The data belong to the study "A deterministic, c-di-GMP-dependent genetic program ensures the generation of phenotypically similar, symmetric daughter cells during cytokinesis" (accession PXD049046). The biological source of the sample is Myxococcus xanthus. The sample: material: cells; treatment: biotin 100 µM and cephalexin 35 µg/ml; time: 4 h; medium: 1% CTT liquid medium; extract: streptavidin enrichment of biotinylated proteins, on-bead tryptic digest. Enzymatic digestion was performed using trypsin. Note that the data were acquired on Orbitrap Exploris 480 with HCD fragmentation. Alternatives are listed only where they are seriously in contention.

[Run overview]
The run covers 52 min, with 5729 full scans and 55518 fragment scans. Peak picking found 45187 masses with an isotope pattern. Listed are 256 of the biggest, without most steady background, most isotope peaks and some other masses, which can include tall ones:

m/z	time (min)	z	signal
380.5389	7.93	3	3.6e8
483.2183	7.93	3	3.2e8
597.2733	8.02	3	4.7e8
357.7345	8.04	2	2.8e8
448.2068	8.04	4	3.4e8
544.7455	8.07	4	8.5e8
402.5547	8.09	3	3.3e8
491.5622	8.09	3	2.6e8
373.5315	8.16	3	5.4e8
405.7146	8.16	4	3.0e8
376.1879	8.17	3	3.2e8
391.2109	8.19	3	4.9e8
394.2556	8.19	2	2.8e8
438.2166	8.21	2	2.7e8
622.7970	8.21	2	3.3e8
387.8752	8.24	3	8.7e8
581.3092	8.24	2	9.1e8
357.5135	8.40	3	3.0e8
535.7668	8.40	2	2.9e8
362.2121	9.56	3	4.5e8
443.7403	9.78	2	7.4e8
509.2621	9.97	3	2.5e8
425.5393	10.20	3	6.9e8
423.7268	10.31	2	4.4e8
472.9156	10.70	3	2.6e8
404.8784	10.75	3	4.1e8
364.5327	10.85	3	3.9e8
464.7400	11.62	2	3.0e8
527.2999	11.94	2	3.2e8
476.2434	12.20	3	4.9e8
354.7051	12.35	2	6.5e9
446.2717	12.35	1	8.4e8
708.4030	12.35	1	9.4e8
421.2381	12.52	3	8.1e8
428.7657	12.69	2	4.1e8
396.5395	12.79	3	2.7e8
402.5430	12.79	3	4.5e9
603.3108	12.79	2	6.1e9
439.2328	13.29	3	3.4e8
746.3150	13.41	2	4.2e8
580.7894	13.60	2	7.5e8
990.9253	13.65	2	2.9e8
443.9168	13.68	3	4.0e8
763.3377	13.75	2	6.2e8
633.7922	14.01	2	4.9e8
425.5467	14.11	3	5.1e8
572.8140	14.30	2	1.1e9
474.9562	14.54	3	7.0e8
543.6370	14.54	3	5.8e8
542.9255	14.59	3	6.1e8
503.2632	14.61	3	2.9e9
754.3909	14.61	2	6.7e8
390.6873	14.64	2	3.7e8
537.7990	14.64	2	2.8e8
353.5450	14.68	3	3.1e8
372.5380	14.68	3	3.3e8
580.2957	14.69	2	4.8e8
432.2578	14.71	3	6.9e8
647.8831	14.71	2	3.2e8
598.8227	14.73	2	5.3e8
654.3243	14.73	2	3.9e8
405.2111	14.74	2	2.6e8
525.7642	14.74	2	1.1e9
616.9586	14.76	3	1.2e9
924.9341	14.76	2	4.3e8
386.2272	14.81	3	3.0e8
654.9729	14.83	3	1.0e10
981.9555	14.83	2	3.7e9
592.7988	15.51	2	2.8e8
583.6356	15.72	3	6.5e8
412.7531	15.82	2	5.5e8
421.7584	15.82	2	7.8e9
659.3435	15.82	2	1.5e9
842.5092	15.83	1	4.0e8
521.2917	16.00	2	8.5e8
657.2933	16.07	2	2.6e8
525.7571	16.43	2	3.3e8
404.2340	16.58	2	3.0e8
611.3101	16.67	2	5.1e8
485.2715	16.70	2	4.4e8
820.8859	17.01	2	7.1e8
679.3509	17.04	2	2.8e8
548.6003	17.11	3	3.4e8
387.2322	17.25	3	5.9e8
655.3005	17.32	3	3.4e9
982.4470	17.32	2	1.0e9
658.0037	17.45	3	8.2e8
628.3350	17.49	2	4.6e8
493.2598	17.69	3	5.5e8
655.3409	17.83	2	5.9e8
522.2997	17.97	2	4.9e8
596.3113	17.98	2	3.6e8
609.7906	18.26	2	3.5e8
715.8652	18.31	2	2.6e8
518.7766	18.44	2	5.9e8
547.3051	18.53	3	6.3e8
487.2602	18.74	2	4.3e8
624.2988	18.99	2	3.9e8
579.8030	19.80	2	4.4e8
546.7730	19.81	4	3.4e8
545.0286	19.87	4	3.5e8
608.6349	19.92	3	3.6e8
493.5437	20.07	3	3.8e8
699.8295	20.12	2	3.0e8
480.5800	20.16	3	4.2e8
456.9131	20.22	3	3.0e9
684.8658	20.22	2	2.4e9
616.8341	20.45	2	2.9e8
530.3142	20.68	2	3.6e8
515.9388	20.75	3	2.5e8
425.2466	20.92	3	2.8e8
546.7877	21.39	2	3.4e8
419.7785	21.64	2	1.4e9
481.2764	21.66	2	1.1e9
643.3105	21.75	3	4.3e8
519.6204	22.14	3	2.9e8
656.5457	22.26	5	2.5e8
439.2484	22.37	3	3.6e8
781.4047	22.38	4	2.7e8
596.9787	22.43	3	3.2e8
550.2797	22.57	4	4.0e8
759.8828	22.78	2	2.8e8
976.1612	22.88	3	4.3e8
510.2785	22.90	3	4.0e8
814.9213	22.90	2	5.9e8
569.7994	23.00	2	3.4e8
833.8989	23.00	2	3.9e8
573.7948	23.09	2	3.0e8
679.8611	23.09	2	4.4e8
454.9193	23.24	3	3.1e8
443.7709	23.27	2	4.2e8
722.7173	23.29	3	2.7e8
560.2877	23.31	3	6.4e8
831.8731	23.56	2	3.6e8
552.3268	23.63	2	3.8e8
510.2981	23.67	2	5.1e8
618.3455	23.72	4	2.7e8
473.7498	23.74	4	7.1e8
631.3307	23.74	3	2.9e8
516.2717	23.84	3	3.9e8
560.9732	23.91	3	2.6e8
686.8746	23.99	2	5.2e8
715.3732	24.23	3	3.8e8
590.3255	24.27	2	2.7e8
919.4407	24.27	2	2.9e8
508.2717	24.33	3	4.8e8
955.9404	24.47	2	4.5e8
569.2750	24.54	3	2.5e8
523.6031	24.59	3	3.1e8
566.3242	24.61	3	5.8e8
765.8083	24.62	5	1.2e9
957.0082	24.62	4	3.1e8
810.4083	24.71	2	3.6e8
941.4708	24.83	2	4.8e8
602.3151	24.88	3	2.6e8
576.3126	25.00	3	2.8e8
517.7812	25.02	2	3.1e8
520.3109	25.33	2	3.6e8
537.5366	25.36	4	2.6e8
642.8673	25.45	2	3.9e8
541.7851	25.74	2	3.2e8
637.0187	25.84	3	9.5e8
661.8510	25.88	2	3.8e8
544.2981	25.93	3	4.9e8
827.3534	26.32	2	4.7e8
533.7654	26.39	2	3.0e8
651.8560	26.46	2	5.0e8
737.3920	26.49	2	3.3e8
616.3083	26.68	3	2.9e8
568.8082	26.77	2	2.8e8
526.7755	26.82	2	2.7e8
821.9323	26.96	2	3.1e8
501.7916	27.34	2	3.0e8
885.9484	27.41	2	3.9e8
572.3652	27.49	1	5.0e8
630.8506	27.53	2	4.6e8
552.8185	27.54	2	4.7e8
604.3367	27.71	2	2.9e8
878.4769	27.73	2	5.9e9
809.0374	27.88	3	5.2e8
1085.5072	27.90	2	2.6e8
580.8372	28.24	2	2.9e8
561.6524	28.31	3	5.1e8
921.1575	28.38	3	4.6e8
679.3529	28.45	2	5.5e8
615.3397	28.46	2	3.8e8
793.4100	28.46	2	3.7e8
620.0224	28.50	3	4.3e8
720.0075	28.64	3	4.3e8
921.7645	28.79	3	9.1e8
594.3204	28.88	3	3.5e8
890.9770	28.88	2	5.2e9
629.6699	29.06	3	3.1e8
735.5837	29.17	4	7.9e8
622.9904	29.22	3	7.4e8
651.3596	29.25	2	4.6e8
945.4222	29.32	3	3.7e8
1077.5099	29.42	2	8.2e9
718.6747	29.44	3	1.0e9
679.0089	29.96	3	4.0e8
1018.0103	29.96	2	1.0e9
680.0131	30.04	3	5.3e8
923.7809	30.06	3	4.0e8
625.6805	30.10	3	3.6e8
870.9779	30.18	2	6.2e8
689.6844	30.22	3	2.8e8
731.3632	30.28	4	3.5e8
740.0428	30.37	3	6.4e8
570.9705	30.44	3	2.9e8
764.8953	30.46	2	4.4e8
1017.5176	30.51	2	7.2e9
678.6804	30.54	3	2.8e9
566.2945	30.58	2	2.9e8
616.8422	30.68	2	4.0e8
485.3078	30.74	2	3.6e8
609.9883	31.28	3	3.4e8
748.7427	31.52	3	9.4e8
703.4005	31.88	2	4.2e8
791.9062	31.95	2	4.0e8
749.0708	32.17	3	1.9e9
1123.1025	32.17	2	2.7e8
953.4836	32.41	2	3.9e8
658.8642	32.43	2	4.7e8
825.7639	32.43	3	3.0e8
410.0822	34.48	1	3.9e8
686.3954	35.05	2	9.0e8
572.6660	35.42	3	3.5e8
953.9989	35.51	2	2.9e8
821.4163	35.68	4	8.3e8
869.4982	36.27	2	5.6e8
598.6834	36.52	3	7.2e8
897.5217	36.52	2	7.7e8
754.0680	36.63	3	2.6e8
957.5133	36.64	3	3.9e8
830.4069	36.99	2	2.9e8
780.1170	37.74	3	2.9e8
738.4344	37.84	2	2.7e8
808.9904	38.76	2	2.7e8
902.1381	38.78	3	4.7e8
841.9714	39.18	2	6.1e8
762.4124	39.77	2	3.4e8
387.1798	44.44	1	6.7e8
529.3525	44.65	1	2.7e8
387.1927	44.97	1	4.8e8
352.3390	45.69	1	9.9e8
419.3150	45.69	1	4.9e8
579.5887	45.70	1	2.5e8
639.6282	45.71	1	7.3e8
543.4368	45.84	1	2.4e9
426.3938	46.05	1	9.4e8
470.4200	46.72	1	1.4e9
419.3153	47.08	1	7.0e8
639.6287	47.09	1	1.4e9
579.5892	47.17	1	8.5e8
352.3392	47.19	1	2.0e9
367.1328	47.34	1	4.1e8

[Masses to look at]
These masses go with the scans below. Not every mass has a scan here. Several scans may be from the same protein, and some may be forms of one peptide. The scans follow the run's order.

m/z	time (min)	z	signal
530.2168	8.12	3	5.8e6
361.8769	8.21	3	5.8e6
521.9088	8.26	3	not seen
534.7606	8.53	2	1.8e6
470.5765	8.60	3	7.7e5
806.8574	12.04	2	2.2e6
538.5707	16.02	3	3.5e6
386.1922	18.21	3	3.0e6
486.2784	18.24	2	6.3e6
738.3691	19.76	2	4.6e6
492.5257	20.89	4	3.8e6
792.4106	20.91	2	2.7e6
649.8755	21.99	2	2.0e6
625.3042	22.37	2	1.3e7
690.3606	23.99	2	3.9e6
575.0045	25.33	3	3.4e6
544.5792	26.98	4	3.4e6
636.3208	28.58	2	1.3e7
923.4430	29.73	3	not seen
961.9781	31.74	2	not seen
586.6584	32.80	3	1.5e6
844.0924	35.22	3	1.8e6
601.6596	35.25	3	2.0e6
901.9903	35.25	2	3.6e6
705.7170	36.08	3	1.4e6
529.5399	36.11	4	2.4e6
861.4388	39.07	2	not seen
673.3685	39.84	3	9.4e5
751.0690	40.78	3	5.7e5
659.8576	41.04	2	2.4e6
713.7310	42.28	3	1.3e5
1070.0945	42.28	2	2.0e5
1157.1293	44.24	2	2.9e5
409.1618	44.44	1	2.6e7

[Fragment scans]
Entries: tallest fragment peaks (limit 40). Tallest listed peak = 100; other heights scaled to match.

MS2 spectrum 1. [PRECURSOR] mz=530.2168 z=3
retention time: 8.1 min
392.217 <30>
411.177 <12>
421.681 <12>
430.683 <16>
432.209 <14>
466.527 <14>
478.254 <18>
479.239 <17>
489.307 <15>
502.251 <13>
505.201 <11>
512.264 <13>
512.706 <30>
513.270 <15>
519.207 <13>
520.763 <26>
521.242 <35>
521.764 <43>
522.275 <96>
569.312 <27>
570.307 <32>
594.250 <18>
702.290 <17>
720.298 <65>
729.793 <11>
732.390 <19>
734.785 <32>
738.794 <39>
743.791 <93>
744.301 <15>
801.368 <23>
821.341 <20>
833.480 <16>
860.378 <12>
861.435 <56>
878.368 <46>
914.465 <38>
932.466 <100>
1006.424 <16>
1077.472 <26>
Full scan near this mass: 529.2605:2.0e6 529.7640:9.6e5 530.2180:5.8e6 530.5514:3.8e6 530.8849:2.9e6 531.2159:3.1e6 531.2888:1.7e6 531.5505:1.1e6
Putative peptide: ASDQYGDAC[+57.0215]EKC[+57.0215]GK
Reliability: 60%
Peaks accounted for: {"512.706": "y9^2+", "594.250": "y10^2+", "1006.424": "y9-H2O"}

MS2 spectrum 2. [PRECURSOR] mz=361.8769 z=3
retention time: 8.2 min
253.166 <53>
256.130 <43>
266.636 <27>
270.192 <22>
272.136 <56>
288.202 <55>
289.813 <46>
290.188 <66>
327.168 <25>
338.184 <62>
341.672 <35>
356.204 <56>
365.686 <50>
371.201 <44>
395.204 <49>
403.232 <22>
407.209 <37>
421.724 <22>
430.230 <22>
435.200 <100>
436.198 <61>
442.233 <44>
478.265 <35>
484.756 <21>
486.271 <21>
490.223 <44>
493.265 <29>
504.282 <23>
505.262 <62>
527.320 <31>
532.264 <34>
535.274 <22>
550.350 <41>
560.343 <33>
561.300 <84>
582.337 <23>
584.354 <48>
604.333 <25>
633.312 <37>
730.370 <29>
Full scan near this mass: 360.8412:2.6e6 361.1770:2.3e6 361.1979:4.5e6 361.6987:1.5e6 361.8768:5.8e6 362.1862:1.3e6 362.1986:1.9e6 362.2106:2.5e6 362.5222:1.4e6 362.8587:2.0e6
Putative peptide: KLTHVTQEK
Reliability: 99%
Peaks accounted for: {"290.188": "b5^2+", "356.204": "precursor-NH3^3+", "371.201": "y6^2+", "421.724": "y7^2+", "478.265": "y8^2+", "505.262": "y4", "604.333": "y5"}
Looks chimeric with: DVHPTHYGR [z=3] - y3 395.204, y4 532.264, y5 633.312, y6 730.370

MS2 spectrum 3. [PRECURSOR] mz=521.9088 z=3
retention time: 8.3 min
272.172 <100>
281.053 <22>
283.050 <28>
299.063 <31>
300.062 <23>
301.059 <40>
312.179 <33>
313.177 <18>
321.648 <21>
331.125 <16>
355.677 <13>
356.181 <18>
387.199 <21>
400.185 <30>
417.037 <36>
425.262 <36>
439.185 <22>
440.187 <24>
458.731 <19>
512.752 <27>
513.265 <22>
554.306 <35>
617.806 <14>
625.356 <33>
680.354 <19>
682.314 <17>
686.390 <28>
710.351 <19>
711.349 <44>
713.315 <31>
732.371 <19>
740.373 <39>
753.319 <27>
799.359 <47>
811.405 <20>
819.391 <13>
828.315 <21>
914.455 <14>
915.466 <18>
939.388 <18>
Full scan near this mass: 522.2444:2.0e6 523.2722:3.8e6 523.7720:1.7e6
Putative peptide: AEEHGTQADAEIHR
Reliability: 99%
Peaks accounted for: {"312.179": "y2", "313.177": "y5^2+", "425.262": "y3", "554.306": "y4", "617.806": "y11^2+", "682.314": "y12^2+", "740.373": "y6", "753.319": "b7", "811.405": "y7", "939.388": "b9"}

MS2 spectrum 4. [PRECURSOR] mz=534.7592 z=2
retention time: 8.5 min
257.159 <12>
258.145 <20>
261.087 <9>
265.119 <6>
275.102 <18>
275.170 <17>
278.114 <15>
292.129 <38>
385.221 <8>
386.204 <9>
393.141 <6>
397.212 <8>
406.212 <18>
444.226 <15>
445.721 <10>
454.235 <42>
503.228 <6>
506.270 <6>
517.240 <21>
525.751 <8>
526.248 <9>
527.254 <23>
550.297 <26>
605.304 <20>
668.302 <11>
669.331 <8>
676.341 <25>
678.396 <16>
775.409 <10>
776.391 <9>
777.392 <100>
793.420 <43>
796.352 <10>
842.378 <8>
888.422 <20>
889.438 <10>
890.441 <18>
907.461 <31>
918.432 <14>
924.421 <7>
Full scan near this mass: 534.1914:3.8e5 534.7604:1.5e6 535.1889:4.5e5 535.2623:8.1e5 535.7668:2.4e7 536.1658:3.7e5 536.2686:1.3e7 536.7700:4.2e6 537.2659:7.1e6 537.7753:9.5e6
Putative peptide: YQTAAQMQK
Reliability: 99%
Peaks accounted for: {"257.159": "y2-H2O", "258.145": "y2-NH3", "275.102": "b2-NH3", "275.170": "y2", "292.129": "b2", "406.212": "y3", "444.226": "y8-H2O^2+", "517.240": "b5-H2O", "525.751": "precursor-H2O^2+", "526.248": "precursor-NH3^2+", "605.304": "y5", "676.341": "y6", "777.392": "y7", "888.422": "y8-NH3"}

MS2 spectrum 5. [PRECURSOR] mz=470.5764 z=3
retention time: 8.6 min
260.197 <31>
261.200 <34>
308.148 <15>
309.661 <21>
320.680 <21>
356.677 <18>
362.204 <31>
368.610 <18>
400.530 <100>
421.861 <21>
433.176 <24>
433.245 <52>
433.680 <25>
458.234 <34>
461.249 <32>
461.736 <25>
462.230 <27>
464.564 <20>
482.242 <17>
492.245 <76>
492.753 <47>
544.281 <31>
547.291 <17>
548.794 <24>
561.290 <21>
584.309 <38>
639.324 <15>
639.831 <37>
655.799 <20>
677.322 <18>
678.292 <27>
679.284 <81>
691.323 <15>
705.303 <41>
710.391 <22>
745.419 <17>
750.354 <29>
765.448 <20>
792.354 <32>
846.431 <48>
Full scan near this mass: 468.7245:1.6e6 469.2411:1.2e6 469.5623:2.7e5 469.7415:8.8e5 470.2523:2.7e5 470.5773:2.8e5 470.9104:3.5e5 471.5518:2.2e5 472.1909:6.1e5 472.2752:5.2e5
Putative peptide: GGQALHGEVQASGAK
Reliability: 99%
Peaks accounted for: {"362.204": "y4", "433.245": "y5", "464.564": "precursor-H2O^3+", "492.245": "y10^2+", "544.281": "y6-NH3", "548.794": "y11^2+", "561.290": "y6", "584.309": "y12^2+", "639.324": "y13-H2O^2+", "639.831": "y13-NH3^2+", "750.354": "b8", "846.431": "y9"}

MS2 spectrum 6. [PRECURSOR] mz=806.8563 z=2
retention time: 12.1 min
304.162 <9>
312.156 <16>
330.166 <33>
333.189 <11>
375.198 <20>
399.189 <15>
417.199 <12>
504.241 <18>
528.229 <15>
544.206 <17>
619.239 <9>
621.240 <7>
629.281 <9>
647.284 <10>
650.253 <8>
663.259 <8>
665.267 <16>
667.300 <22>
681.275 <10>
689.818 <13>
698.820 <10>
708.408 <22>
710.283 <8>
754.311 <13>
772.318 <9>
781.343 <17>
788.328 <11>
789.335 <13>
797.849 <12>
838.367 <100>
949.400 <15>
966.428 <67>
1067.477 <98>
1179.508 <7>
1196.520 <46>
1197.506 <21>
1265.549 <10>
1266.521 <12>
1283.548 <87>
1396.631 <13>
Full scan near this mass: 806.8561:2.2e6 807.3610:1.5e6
Putative peptide: SELSETQGNYEAER
Reliability: 99%
Peaks accounted for: {"304.162": "y2", "312.156": "b3-H2O", "330.166": "b3", "375.198": "y3", "399.189": "b4-H2O", "417.199": "b4", "504.241": "y4", "528.229": "b5-H2O", "629.281": "b6-H2O", "647.284": "b6", "667.300": "y5", "689.818": "y12-H2O^2+", "698.820": "y12^2+", "781.343": "y6", "797.849": "precursor-H2O^2+", "838.367": "y7", "949.400": "y8-NH3", "966.428": "y8", "1067.477": "y9", "1196.520": "y10", "1265.549": "y11-H2O", "1266.521": "y11-NH3", "1283.548": "y11", "1396.631": "y12"}

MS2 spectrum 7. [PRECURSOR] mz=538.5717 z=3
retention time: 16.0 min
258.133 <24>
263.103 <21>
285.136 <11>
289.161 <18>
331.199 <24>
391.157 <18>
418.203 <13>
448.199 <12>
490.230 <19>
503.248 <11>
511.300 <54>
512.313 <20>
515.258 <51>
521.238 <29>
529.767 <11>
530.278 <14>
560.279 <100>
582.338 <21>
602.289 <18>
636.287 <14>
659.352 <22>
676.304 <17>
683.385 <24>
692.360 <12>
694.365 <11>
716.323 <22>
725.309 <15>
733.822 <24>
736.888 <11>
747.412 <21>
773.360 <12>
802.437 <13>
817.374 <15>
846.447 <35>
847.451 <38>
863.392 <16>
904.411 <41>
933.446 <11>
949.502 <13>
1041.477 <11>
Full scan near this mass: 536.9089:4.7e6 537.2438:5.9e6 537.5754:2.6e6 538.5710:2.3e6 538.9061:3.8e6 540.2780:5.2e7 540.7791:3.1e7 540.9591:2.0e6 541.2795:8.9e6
Putative peptide: FDYFHSTNSPENR
Reliability: 99%
Peaks accounted for: {"258.133": "y4^2+", "263.103": "b2", "289.161": "y2", "418.203": "y3", "448.199": "int YFH", "515.258": "y4", "521.238": "y9^2+", "602.289": "y5", "676.304": "y11^2+", "716.323": "y6", "725.309": "y12-NH3^2+", "733.822": "y12^2+", "817.374": "y7", "904.411": "y8", "1041.477": "y9"}

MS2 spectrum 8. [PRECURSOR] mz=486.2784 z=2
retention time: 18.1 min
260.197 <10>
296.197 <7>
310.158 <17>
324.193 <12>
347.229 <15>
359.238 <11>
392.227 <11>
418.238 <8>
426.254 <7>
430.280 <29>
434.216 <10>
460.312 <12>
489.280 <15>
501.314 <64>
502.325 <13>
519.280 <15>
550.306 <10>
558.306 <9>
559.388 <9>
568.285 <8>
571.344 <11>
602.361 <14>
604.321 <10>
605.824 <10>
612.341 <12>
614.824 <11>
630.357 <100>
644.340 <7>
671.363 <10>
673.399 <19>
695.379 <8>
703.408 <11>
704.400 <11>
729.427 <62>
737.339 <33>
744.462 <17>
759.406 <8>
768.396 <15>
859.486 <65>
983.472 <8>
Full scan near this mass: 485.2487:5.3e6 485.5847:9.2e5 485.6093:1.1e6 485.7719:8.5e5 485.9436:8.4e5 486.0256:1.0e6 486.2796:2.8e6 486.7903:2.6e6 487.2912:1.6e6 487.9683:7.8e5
Putative peptide: ELVEAALAR
Reliability: 99%
Peaks accounted for: {"324.193": "b3-H2O", "359.238": "y3", "430.280": "y4", "501.314": "y5", "612.341": "y6-H2O", "630.357": "y6", "729.427": "y7"}
Looks chimeric with: LDGQVISIK [z=2] - y2 260.197, y3 347.229, y4 460.312, y7 744.462, y8 859.486

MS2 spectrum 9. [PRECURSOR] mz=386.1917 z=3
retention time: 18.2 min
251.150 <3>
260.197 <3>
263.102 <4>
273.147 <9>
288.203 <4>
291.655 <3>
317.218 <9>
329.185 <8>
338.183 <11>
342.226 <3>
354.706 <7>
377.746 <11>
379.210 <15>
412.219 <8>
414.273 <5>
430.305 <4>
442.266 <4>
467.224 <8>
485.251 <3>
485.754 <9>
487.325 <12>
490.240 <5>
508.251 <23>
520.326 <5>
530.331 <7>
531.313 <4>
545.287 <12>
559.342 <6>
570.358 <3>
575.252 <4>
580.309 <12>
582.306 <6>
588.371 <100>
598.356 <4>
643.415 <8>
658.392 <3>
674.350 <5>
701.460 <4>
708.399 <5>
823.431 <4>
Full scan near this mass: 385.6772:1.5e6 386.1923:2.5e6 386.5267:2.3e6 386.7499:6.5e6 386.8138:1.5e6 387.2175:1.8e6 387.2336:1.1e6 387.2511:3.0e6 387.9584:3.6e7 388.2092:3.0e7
Putative peptide: DAFDKLEYR
Reliability: 99%
Peaks accounted for: {"338.183": "y2", "354.706": "y5^2+", "412.219": "y6^2+", "467.224": "y3", "485.754": "y7^2+", "580.309": "y4", "708.399": "y5", "823.431": "y6"}
Looks chimeric with: AITGLGLK [z=2] - y2 260.197, y3 317.218, y4 430.305, y5 487.325, y6 588.371, y7 701.460

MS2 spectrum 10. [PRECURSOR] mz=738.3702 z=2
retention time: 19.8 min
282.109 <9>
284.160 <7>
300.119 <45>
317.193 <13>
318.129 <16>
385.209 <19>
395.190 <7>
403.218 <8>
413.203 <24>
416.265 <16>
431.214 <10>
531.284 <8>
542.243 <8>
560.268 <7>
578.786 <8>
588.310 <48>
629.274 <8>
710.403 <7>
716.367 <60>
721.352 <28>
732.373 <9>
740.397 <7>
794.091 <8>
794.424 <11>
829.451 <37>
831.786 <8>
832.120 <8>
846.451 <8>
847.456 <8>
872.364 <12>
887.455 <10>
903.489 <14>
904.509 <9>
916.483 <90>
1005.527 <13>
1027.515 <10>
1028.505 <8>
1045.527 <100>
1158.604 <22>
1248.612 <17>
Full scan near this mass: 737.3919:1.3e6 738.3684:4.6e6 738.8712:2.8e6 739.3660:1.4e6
Putative peptide: ESTIESLQGDVAAR
Reliability: 99%
Peaks accounted for: {"300.119": "b3-H2O", "317.193": "y3", "318.129": "b3", "403.218": "a4", "413.203": "b4-H2O", "416.265": "y4", "431.214": "b4", "531.284": "y5", "542.243": "b5-H2O", "588.310": "y6", "629.274": "b6-H2O", "716.367": "y7", "829.451": "y8", "916.483": "y9", "1027.515": "y10-H2O", "1028.505": "y10-NH3", "1045.527": "y10", "1158.604": "y11"}

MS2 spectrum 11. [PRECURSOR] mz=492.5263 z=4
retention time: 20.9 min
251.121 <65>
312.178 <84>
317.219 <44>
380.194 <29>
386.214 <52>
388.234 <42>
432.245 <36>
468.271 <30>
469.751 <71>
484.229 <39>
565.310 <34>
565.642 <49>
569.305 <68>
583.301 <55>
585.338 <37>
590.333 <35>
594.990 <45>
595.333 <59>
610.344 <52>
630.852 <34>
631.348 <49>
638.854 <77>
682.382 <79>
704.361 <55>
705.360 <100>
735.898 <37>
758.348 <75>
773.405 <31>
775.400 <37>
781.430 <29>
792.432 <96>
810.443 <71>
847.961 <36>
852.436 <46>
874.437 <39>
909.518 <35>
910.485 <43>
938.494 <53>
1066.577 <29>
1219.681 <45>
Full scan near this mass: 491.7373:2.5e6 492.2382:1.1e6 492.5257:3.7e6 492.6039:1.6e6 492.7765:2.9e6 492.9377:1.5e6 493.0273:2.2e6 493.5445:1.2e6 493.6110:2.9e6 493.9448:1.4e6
Putative peptide: LAAQLNHPNVVQIHDLGK
Reliability: 99%
Peaks accounted for: {"317.219": "y3", "432.245": "y4", "569.305": "y5", "594.990": "y16^3+", "610.344": "y11^2+", "682.382": "y6", "735.898": "y13^2+", "792.432": "y14^2+", "810.443": "y7", "847.961": "y15-NH3^2+", "909.518": "y8", "1219.681": "y11"}

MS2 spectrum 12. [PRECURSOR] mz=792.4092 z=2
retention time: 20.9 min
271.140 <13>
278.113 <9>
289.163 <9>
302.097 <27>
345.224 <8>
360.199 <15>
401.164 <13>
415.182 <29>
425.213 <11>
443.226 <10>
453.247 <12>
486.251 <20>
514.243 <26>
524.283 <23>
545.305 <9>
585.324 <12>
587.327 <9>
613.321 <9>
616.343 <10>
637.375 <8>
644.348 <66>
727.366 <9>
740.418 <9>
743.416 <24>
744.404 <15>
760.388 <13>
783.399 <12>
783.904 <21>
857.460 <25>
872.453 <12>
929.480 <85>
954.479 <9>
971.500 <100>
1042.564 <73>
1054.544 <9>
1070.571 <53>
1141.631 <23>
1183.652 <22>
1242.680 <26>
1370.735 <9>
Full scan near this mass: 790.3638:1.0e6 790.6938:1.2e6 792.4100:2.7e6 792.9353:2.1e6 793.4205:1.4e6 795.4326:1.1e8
Putative peptide: VN[+0.9840]GELVNNVGNLANR
Reliability: 90%
Peaks accounted for: {"271.140": "int NVG", "289.163": "y2", "302.097": "int N[+0.9840]GE", "360.199": "y3", "401.164": "b4", "415.182": "int N[+0.9840]GEL", "486.251": "y9^2+", "585.324": "a6", "587.327": "y5", "613.321": "b6", "644.348": "y6", "727.366": "b7", "743.416": "y7", "783.399": "precursor-H2O^2+", "783.904": "precursor-NH3^2+", "857.460": "y8", "954.479": "y9-NH3", "971.500": "y9", "1070.571": "y10", "1183.652": "y11"}

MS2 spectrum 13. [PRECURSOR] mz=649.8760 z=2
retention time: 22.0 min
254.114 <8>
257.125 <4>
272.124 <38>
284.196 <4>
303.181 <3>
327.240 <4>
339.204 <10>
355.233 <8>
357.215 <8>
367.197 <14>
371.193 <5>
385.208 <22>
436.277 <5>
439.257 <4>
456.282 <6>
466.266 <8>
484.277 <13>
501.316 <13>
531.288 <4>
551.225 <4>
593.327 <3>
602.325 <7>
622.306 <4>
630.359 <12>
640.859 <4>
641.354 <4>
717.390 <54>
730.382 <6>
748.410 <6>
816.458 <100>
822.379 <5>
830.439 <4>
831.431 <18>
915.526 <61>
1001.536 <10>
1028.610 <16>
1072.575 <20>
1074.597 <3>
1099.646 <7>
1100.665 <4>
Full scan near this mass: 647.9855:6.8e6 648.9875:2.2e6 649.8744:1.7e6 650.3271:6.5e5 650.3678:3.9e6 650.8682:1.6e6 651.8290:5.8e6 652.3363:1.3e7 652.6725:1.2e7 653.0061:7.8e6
Putative peptide: LLAGLTQAEVAGR
Reliability: 99%
Peaks accounted for: {"303.181": "y3", "327.240": "a4", "355.233": "b4", "531.288": "y5", "593.327": "y12^2+", "602.325": "y6", "641.354": "precursor-NH3^2+", "730.382": "y7", "831.431": "y8", "1001.536": "y10", "1072.575": "y11"}

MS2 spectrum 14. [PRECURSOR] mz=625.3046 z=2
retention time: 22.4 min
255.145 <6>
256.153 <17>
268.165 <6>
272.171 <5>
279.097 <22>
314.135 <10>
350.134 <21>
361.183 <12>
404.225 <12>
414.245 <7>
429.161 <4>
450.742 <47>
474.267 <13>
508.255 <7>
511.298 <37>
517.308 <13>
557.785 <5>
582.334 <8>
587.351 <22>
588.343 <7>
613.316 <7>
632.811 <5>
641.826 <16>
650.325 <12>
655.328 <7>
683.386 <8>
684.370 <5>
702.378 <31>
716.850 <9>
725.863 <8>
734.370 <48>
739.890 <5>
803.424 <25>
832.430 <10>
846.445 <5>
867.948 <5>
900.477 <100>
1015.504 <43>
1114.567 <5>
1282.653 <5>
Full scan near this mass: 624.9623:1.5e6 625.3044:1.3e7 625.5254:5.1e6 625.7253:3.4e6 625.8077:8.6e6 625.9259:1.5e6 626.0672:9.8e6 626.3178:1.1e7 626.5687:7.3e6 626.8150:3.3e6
Putative peptide: AYDPTDLIDAR
Reliability: 99%
Peaks accounted for: {"279.097": "int YD", "314.135": "int DPT", "350.134": "b3", "361.183": "y3", "429.161": "int DPTD", "450.742": "y8^2+", "474.267": "y4", "508.255": "y9^2+", "587.351": "y5", "655.328": "int PTDLID", "684.370": "y6-H2O", "702.378": "y6", "803.424": "y7", "900.477": "y8", "1015.504": "y9"}
Looks chimeric with: GQGPETTIVHHAAPAPVAASVGVEYTAPAAPR [z=5] - y2 272.171, y4 414.245, y5 511.298, y6 582.334, y7 683.386, y8 846.445

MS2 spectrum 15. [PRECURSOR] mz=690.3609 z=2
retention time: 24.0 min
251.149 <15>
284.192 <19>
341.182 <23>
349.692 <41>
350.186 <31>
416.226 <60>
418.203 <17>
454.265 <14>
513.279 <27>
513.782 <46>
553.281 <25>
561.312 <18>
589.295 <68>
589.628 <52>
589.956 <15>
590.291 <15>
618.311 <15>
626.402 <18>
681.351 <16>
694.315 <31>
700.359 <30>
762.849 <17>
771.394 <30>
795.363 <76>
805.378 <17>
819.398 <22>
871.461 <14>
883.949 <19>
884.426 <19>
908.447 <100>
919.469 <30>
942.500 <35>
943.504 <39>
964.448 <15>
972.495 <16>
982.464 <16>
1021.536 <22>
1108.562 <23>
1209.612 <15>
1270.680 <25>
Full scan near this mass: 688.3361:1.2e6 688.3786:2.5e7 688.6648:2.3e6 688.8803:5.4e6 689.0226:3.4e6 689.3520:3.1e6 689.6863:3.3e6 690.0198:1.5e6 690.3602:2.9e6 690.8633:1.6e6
Putative peptide: VATSILTFEGEGR
Reliability: 99%
Peaks accounted for: {"341.182": "b4-H2O", "418.203": "y4", "454.265": "b5-H2O", "681.351": "precursor-H2O^2+", "694.315": "y6", "795.363": "y7", "908.447": "y8", "1021.536": "y9", "1108.562": "y10", "1209.612": "y11"}

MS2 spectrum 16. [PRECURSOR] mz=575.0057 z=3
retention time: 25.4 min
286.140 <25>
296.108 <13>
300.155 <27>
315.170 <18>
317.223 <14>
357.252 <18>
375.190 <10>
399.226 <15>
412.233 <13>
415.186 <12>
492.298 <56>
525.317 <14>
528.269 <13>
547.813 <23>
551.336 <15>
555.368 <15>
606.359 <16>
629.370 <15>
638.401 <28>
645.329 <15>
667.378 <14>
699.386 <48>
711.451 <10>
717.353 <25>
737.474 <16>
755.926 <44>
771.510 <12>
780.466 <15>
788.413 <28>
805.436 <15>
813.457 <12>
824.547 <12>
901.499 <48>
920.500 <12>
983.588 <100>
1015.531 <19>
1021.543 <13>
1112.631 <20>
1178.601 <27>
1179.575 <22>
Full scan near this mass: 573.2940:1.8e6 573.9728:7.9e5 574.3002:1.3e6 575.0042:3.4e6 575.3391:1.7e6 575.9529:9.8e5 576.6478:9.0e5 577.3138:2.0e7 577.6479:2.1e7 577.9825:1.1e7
Putative peptide: VLLGEVEPDGGKLVIGK
Reliability: 90%
Peaks accounted for: {"286.140": "int GEV", "300.155": "int LGE", "399.226": "int LGEV", "415.186": "int GEVE", "492.298": "y10^2+", "547.813": "y11-H2O^2+", "606.359": "y12^2+", "699.386": "y14^2+", "755.926": "y15^2+", "771.510": "y8", "983.588": "y10", "1112.631": "y11"}

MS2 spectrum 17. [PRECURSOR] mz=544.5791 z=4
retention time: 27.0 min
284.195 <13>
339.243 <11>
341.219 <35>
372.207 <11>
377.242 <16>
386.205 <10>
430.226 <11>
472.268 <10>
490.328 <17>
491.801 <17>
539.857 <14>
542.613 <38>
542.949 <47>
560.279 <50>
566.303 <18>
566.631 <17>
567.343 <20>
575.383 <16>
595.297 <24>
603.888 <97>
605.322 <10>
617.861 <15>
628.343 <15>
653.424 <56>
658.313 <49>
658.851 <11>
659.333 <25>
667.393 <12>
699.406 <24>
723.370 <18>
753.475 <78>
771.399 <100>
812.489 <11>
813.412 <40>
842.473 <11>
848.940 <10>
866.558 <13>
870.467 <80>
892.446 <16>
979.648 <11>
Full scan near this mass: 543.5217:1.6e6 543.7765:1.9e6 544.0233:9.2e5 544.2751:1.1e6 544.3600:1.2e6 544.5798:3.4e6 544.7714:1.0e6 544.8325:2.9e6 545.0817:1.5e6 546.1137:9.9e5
Putative peptide: no confident match

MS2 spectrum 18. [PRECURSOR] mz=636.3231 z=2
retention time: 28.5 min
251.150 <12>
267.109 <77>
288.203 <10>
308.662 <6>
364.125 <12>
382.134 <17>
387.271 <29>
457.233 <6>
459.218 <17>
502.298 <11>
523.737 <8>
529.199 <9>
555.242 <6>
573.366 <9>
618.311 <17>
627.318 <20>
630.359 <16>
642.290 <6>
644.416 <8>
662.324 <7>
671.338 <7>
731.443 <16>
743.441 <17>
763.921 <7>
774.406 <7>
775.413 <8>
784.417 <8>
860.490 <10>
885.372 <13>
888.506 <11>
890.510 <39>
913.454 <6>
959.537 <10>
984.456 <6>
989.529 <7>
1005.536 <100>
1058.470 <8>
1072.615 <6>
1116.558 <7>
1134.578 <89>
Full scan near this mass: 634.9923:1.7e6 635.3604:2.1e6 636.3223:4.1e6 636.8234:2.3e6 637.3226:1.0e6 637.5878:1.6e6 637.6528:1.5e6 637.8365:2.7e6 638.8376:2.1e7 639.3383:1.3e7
Putative peptide: HEDFLQDVLR
Reliability: 99%
Peaks accounted for: {"267.109": "b2", "288.203": "y2", "364.125": "b3-H2O", "382.134": "b3", "387.271": "y3", "502.298": "y4", "529.199": "b4", "627.318": "precursor-H2O^2+", "630.359": "y5", "642.290": "b5", "743.441": "y6", "885.372": "b7", "890.510": "y7", "1005.536": "y8", "1116.558": "y9-H2O", "1134.578": "y9"}

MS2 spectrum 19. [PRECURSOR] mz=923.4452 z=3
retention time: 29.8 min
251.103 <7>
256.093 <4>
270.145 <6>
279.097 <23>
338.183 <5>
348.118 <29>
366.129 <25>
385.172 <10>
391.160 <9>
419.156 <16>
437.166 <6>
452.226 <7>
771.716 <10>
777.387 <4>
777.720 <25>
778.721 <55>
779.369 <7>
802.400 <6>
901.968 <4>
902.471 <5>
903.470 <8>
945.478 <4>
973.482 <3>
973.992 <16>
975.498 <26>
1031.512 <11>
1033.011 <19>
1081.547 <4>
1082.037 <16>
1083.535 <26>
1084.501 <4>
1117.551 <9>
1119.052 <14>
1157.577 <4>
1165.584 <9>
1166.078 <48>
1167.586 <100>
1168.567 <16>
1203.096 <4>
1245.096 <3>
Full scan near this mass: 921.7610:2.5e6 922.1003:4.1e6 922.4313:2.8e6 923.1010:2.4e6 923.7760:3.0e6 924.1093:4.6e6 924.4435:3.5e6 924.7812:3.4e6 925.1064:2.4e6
Putative peptide: no peptide assigned

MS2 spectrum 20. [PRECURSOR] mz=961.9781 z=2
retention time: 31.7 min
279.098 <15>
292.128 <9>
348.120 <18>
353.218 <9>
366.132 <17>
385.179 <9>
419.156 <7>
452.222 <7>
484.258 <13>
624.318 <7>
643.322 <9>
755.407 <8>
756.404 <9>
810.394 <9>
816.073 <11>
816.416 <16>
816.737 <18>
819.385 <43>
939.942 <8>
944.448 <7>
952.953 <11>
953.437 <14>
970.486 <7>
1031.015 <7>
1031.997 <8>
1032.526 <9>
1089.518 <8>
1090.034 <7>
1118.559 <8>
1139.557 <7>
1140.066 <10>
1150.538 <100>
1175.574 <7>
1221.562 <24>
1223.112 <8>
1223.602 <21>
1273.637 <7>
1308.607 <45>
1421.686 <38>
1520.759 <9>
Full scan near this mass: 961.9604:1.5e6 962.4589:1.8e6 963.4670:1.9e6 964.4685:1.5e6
Putative peptide: GLMTVLSAPALEYGSEER
Reliability: 90%
Peaks accounted for: {"353.218": "int APAL", "484.258": "b5-H2O", "755.407": "b8-H2O", "1150.538": "y10", "1308.607": "y12", "1421.686": "y13", "1520.759": "y14"}

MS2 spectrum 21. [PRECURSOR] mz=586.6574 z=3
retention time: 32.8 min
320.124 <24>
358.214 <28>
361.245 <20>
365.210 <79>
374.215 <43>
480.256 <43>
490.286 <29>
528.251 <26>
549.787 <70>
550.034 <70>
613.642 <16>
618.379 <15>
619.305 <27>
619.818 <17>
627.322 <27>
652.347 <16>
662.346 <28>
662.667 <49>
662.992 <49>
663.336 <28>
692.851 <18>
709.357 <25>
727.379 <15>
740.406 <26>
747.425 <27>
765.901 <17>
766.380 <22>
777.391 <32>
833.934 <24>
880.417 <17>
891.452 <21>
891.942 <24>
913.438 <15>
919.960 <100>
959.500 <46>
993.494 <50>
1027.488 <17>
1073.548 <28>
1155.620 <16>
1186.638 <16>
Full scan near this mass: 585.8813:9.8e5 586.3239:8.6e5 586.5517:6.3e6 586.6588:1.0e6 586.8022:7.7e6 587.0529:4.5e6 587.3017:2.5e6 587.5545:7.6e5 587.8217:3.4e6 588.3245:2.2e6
Putative peptide: LLLDFGGSTLLVTHDR with an M+1 precursor
Reliability: 90%
Peaks accounted for: {"528.251": "y4", "627.322": "y5", "709.357": "y13^2+", "740.406": "y6", "765.901": "y14^2+", "1155.620": "y11"}

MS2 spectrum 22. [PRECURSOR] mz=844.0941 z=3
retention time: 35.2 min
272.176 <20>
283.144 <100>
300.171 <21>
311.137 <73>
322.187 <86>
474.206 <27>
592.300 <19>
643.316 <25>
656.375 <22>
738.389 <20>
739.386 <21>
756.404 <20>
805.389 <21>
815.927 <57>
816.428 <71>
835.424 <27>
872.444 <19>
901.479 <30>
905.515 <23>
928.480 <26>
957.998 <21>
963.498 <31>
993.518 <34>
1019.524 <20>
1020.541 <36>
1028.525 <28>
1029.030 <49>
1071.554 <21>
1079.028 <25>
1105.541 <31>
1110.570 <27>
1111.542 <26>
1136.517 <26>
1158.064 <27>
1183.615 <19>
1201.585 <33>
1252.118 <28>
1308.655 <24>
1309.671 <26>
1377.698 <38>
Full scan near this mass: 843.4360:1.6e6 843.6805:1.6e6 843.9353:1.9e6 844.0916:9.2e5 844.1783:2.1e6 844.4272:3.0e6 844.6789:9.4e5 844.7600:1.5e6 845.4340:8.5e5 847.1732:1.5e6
Putative peptide: YFYAANLGPGVEDLDLNLKDFR
Reliability: 90%
Peaks accounted for: {"283.144": "a2", "311.137": "b2", "322.187": "y2", "474.206": "b3", "815.927": "y14^2+", "816.428": "y14^2+ isotope", "835.424": "y15-H2O^2+", "905.515": "y7", "957.998": "y17^2+", "993.518": "y18^2+", "1020.541": "y8", "1029.030": "y19^2+", "1110.570": "y20^2+", "1377.698": "y11"}

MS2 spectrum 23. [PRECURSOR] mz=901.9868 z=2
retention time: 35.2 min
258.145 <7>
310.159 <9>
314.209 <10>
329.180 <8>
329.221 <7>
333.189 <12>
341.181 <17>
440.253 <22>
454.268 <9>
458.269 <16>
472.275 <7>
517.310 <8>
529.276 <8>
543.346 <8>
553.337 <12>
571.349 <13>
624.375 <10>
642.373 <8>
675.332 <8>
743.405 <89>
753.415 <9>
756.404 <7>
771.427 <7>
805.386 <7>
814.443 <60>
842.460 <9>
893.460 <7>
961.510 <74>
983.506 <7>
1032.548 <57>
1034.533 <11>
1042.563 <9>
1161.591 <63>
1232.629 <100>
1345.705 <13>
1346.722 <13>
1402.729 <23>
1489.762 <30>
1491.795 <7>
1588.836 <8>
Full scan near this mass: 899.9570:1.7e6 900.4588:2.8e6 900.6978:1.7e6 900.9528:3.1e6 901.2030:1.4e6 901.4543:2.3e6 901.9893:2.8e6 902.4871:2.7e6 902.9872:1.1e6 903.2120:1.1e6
Putative peptide: TIVSGIAEAFAPEALTGR
Reliability: 99%
Peaks accounted for: {"258.145": "int SGI", "314.209": "b3", "329.180": "int SGIA", "333.189": "y3", "440.253": "b5-H2O", "517.310": "y5", "553.337": "b6-H2O", "571.349": "b6", "624.375": "b7-H2O", "743.405": "y7", "753.415": "b8-H2O", "771.427": "b8", "814.443": "y8", "842.460": "b9", "961.510": "y9", "1032.548": "y10", "1042.563": "b11-H2O", "1161.591": "y11", "1232.629": "y12", "1345.705": "y13", "1402.729": "y14", "1489.762": "y15", "1588.836": "y16"}

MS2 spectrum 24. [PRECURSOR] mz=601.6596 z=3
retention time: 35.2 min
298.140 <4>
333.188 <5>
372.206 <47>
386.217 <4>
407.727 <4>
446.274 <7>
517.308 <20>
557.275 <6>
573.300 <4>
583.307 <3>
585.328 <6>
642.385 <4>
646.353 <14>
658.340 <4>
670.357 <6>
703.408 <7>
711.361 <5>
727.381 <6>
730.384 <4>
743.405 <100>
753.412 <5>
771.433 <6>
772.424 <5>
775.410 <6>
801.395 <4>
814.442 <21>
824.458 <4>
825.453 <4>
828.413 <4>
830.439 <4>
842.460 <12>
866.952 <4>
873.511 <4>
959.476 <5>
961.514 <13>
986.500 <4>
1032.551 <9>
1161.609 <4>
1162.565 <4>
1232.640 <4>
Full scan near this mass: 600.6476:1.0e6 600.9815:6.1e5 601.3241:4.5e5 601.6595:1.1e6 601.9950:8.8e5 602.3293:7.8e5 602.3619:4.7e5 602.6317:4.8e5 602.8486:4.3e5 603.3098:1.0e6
The same neutral mass as scan 23, at another charge and at about the same time. Shared peaks include scan 23's y3, y5, y7, y8, y9, y10, y11 and y12.
Putative peptide: TIVSGIAEAFAPEALTGR
Reliability: 99%
Peaks accounted for: {"298.140": "int APE", "333.188": "y3", "372.206": "y7^2+", "407.727": "y8^2+", "446.274": "y4", "517.308": "y5", "642.385": "b7", "646.353": "y6", "743.405": "y7", "753.412": "b8-H2O", "771.433": "b8", "814.442": "y8", "824.458": "b9-H2O", "842.460": "b9", "961.514": "y9", "1032.551": "y10", "1161.609": "y11", "1232.640": "y12"}

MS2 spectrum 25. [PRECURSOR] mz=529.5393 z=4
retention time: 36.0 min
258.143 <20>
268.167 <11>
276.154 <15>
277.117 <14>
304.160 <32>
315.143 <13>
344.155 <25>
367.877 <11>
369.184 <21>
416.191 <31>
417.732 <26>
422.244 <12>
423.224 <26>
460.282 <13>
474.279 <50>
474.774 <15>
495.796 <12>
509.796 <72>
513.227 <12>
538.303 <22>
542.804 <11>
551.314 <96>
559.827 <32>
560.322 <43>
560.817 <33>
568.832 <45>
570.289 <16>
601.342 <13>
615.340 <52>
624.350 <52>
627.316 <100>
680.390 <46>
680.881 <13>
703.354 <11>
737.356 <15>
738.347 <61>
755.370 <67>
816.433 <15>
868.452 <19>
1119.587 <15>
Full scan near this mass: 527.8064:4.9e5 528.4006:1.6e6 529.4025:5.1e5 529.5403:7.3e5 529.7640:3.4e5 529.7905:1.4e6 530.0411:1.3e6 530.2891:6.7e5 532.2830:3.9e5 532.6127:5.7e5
Putative peptide: KPGFIHPGLATQLQGFFEK
Reliability: 50%
Also possible: KPGFLHPGLATQLQGFFEK 50%
Leucine and isoleucine cannot be told apart here.
Peaks accounted for under the best match: {"258.143": "y2-H2O", "268.167": "int PGL", "276.154": "y2", "277.117": "int FE", "369.184": "y6-H2O^2+", "417.732": "b8^2+", "423.224": "y3", "474.279": "b9^2+", "509.796": "b10^2+", "551.314": "b11-H2O^2+", "560.322": "b11^2+", "570.289": "y4", "615.340": "b12-H2O^2+", "624.350": "b12^2+", "627.316": "y5", "680.390": "b6", "680.881": "b13^2+", "737.356": "y6-H2O", "738.347": "y6-NH3", "755.370": "y6", "868.452": "y7"}

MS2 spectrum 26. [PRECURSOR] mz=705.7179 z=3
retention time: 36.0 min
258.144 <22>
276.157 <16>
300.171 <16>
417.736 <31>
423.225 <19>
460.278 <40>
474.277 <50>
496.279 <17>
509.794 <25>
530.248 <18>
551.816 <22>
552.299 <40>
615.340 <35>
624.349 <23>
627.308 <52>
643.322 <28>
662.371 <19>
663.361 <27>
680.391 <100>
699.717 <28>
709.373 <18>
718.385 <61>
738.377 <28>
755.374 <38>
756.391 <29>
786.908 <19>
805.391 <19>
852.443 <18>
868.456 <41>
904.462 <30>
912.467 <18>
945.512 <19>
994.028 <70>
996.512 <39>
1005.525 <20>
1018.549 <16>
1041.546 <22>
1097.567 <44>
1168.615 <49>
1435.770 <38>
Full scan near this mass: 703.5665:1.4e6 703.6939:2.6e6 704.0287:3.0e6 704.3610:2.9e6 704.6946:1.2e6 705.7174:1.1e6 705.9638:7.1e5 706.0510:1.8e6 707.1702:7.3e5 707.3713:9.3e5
Putative peptide: KPGFIHPGLATQLQGFFEK
Reliability: 50%
Also possible: KPGFLHPGLATQLQGFFEK 50%
Leucine and isoleucine cannot be told apart here.
Peaks accounted for under the best match: {"258.144": "y2-H2O", "276.157": "y2", "417.736": "b8^2+", "423.225": "y3", "474.277": "b9^2+", "509.794": "b10^2+", "551.816": "b11-NH3^2+", "615.340": "b12-H2O^2+", "624.349": "b12^2+", "627.308": "y5", "662.371": "b6-H2O", "663.361": "b6-NH3", "680.391": "b6", "699.717": "precursor-H2O^3+", "709.373": "y13-H2O^2+", "718.385": "y13^2+", "755.374": "y6", "786.908": "y14^2+", "868.456": "y7", "945.512": "y17^2+", "994.028": "y18^2+", "996.512": "y8", "1097.567": "y9", "1168.615": "y10", "1435.770": "y13"}

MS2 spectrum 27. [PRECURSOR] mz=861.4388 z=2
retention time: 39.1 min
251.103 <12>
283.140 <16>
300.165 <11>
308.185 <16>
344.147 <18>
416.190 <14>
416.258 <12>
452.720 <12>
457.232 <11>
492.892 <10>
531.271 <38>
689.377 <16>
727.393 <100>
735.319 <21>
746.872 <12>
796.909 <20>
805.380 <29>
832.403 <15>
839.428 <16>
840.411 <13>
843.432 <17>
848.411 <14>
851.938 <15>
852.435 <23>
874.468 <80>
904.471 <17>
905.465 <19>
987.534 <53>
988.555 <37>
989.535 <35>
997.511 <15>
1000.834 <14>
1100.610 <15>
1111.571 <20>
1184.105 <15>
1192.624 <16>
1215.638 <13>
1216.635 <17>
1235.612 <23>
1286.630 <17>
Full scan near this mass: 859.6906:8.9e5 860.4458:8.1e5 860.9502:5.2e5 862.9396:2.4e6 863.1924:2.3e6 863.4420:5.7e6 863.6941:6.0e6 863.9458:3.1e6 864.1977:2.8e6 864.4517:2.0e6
Putative peptide: DYLDDLLFPVPMQR
Reliability: 90%
Peaks accounted for: {"251.103": "a2", "344.147": "int LDD", "457.232": "int LDDL", "531.271": "y4", "727.393": "y6", "735.319": "b6", "848.411": "b7", "852.435": "precursor-H2O^2+", "874.468": "y7", "987.534": "y8", "1100.610": "y9", "1215.638": "y10", "1216.635": "y10 isotope"}

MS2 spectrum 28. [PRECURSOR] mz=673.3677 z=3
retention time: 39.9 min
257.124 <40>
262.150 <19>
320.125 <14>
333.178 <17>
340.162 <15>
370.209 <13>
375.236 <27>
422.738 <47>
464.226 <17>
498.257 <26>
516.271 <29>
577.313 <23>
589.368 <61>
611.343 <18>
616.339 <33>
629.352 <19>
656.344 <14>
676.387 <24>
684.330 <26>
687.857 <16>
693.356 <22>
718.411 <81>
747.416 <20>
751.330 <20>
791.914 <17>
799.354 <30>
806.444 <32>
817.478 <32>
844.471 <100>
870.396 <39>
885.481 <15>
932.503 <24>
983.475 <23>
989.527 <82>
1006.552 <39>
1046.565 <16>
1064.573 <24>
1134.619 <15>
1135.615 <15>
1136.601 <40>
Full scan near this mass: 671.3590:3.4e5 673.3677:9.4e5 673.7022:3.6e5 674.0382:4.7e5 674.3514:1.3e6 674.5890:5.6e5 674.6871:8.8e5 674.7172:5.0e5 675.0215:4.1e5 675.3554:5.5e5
Putative peptide: NAALPILASALLADGTSTYR
Reliability: 90%
Peaks accounted for: {"257.124": "b3", "370.209": "b4", "684.330": "y6", "799.354": "y7", "870.396": "y8", "983.475": "y9"}
Looks chimeric with: TATELIQQFGDVETLLSR [z=3] - y2 262.150, y3 375.236, y5 589.368, b6 629.352, y6 718.411, y7 817.478, y8 932.503, y9 989.527, y10 1136.601

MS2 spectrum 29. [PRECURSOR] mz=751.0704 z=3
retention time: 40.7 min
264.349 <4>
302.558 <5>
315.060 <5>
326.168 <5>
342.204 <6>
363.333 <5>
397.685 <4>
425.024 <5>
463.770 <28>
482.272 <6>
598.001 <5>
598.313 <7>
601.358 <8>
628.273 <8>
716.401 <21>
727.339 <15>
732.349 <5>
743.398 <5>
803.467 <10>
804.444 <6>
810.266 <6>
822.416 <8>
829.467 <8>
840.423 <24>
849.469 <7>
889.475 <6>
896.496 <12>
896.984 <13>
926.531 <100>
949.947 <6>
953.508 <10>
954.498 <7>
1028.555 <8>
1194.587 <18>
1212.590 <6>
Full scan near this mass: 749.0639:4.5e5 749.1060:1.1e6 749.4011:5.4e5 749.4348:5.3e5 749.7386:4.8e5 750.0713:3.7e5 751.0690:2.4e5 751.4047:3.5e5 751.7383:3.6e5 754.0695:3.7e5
Putative peptide: EFHDVVLLDGSLPLDILEAR
Reliability: 90%
Peaks accounted for: {"326.168": "int PLD", "342.204": "int LLD", "463.770": "y8^2+", "628.273": "b5", "716.401": "y6", "727.339": "b6", "803.467": "y15-H2O^2+", "822.416": "b7-H2O", "840.423": "b7", "926.531": "y8", "953.508": "b8", "1194.587": "b11-H2O", "1212.590": "b11"}

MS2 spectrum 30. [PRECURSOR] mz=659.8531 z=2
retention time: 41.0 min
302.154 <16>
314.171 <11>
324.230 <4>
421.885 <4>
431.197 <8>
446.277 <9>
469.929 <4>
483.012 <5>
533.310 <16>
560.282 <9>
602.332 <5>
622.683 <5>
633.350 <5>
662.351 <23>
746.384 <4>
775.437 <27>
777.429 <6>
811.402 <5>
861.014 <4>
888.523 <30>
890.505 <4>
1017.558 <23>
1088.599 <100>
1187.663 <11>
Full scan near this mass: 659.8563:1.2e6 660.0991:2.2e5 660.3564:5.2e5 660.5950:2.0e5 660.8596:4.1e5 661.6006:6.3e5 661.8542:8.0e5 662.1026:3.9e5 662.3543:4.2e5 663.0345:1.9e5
Putative peptide: MVAELLESWLK
Reliability: 90%
Peaks accounted for: {"302.154": "b3", "314.171": "int AEL", "431.197": "b4", "446.277": "y3", "533.310": "y4", "662.351": "y5", "775.437": "y6", "888.523": "y7", "1017.558": "y8", "1088.599": "y9", "1187.663": "y10"}

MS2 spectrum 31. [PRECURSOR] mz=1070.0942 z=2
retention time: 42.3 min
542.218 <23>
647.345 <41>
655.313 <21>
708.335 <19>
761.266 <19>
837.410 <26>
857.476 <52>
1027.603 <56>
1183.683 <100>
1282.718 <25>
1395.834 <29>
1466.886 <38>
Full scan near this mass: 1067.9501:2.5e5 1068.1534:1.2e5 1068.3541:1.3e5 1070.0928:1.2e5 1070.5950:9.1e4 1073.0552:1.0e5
Putative peptide: NEQSTIALVGVGLPLPLFDR
Reliability: 90%
Peaks accounted for: {"542.218": "b5-H2O", "647.345": "y5", "655.313": "b6-H2O", "857.476": "y7", "1027.603": "y9", "1183.683": "y11", "1282.718": "b13", "1395.834": "y13", "1466.886": "y14"}

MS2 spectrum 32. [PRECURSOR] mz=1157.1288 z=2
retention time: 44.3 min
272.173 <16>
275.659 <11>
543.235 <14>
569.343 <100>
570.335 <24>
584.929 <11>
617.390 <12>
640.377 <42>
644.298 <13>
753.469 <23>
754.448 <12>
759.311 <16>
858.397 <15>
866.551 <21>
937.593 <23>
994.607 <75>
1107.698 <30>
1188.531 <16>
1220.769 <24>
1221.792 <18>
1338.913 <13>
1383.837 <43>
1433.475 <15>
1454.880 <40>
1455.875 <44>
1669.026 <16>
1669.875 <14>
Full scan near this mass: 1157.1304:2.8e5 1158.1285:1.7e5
Putative peptide: ADLSDAADVAYLLGALLAPVTPR with an M+1 precursor
Reliability: 99%
Peaks accounted for: {"272.173": "y2", "569.343": "y5", "640.377": "y6", "644.298": "b7", "753.469": "y7", "759.311": "b8", "858.397": "b9", "866.551": "y8", "937.593": "y9", "994.607": "y10", "1107.698": "y11", "1220.769": "y12", "1383.837": "y13", "1454.880": "y14", "1455.875": "y14 isotope"}

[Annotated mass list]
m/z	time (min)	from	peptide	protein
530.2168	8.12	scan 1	ASDQYGDAC[+57.0215]EKC[+57.0215]GK (uncertain)	metG, if the peptide is right
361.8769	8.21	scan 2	KLTHVTQEK	aglZ
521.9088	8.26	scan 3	AEEHGTQADAEIHR	aglZ
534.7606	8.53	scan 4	YQTAAQMQK	pkn14
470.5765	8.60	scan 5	GGQALHGEVQASGAK	murA
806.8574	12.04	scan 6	SELSETQGNYEAER	aglZ
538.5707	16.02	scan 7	FDYFHSTNSPENR	metG
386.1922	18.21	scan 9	DAFDKLEYR	metG
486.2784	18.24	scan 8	ELVEAALAR	metG
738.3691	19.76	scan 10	ESTIESLQGDVAAR	aglZ
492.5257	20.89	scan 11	LAAQLNHPNVVQIHDLGK	pkn14
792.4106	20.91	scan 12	VN[+0.9840]GELVNNVGNLANR	metG
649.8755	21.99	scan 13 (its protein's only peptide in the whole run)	LLAGLTQAEVAGR	DNA-binding protein (Q1CWW2) (rests on one peptide)
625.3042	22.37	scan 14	AYDPTDLIDAR	metG
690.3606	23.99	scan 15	VATSILTFEGEGR	ABC-F family ATP-binding cassette domain-containing protein (A0A7Y4MTL8)
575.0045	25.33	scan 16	VLLGEVEPDGGKLVIGK	ABC-F family ATP-binding cassette domain-containing protein (A0A7Y4MTL8)
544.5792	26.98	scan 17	unknown	-
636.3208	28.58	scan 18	HEDFLQDVLR	metG
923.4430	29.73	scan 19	unknown	-
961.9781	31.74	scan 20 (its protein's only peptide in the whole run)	GLMTVLSAPALEYGSEER	WD domain G-beta repeat protein (A0AAE6FVN5) (rests on one peptide)
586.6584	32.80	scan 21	LLLDFGGSTLLVTHDR with an M+1 precursor	ABC-F family ATP-binding cassette domain-containing protein (A0A7Y4MTL8)
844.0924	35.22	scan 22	YFYAANLGPGVEDLDLNLKDFR	metG
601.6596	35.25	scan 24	TIVSGIAEAFAPEALTGR	metG
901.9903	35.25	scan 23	TIVSGIAEAFAPEALTGR	metG
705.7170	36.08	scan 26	KPGFIHPGLATQLQGFFEK (I or L uncertain)	metG
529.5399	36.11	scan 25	KPGFIHPGLATQLQGFFEK (I or L uncertain)	metG
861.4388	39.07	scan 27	DYLDDLLFPVPMQR	ABC-F family ATP-binding cassette domain-containing protein (A0A7Y4MTL8)
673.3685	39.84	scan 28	NAALPILASALLADGTSTYR	murA
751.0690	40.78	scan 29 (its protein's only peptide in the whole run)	EFHDVVLLDGSLPLDILEAR	DUF885 domain-containing protein (Q1D8F2) (rests on one peptide)
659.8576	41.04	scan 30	MVAELLESWLK	pkn14
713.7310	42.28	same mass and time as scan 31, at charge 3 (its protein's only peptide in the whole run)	NEQSTIALVGVGLPLPLFDR	TolC family protein (A0A7Y4MT53) (rests on one peptide)
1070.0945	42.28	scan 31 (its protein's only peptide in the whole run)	NEQSTIALVGVGLPLPLFDR	TolC family protein (A0A7Y4MT53) (rests on one peptide)
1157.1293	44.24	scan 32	ADLSDAADVAYLLGALLAPVTPR with an M+1 precursor	metG
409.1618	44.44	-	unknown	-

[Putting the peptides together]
- Scans 2, 3, 6 and 10: 4 peptides of Adventurous-gliding motility protein Z (aglZ, Q1D823). These scans cover residues 435-448, 653-666, 854-867 and 1021-1029 of its 1395 residues.
- Scans 4, 11 and 30: 3 peptides of Serine/threonine kinase Pkn14 (pkn14, Q93NE3). These scans cover residues 70-87, 277-285 and 396-406 of its 408 residues.
- Scans 5 and 28: 2 peptides of UDP-N-acetylglucosamine 1-carboxyvinyltransferase (murA, Q1D2Q7). These scans cover residues 8-42 of its 420 residues.
- Scans 7, 8, 9, 12, 14, 18, 22, 23, 24, 25, 26 and 32: 10 peptides of Methionine--tRNA ligase (metG, Q1D8K2). These scans cover residues 89-101, 162-172, 195-223, 356-377, 380-394, 418-426, 432-440, 475-497 and 639-656 of its 703 residues. Scan 1 may belong here too.
- Scans 15, 16, 21 and 27: 4 peptides of ABC-F family ATP-binding cassette domain-containing protein (HNV28_25715, A0A7Y4MTL8). These scans cover residues 367-383, 425-438, 485-500 and 506-518 of its 642 residues.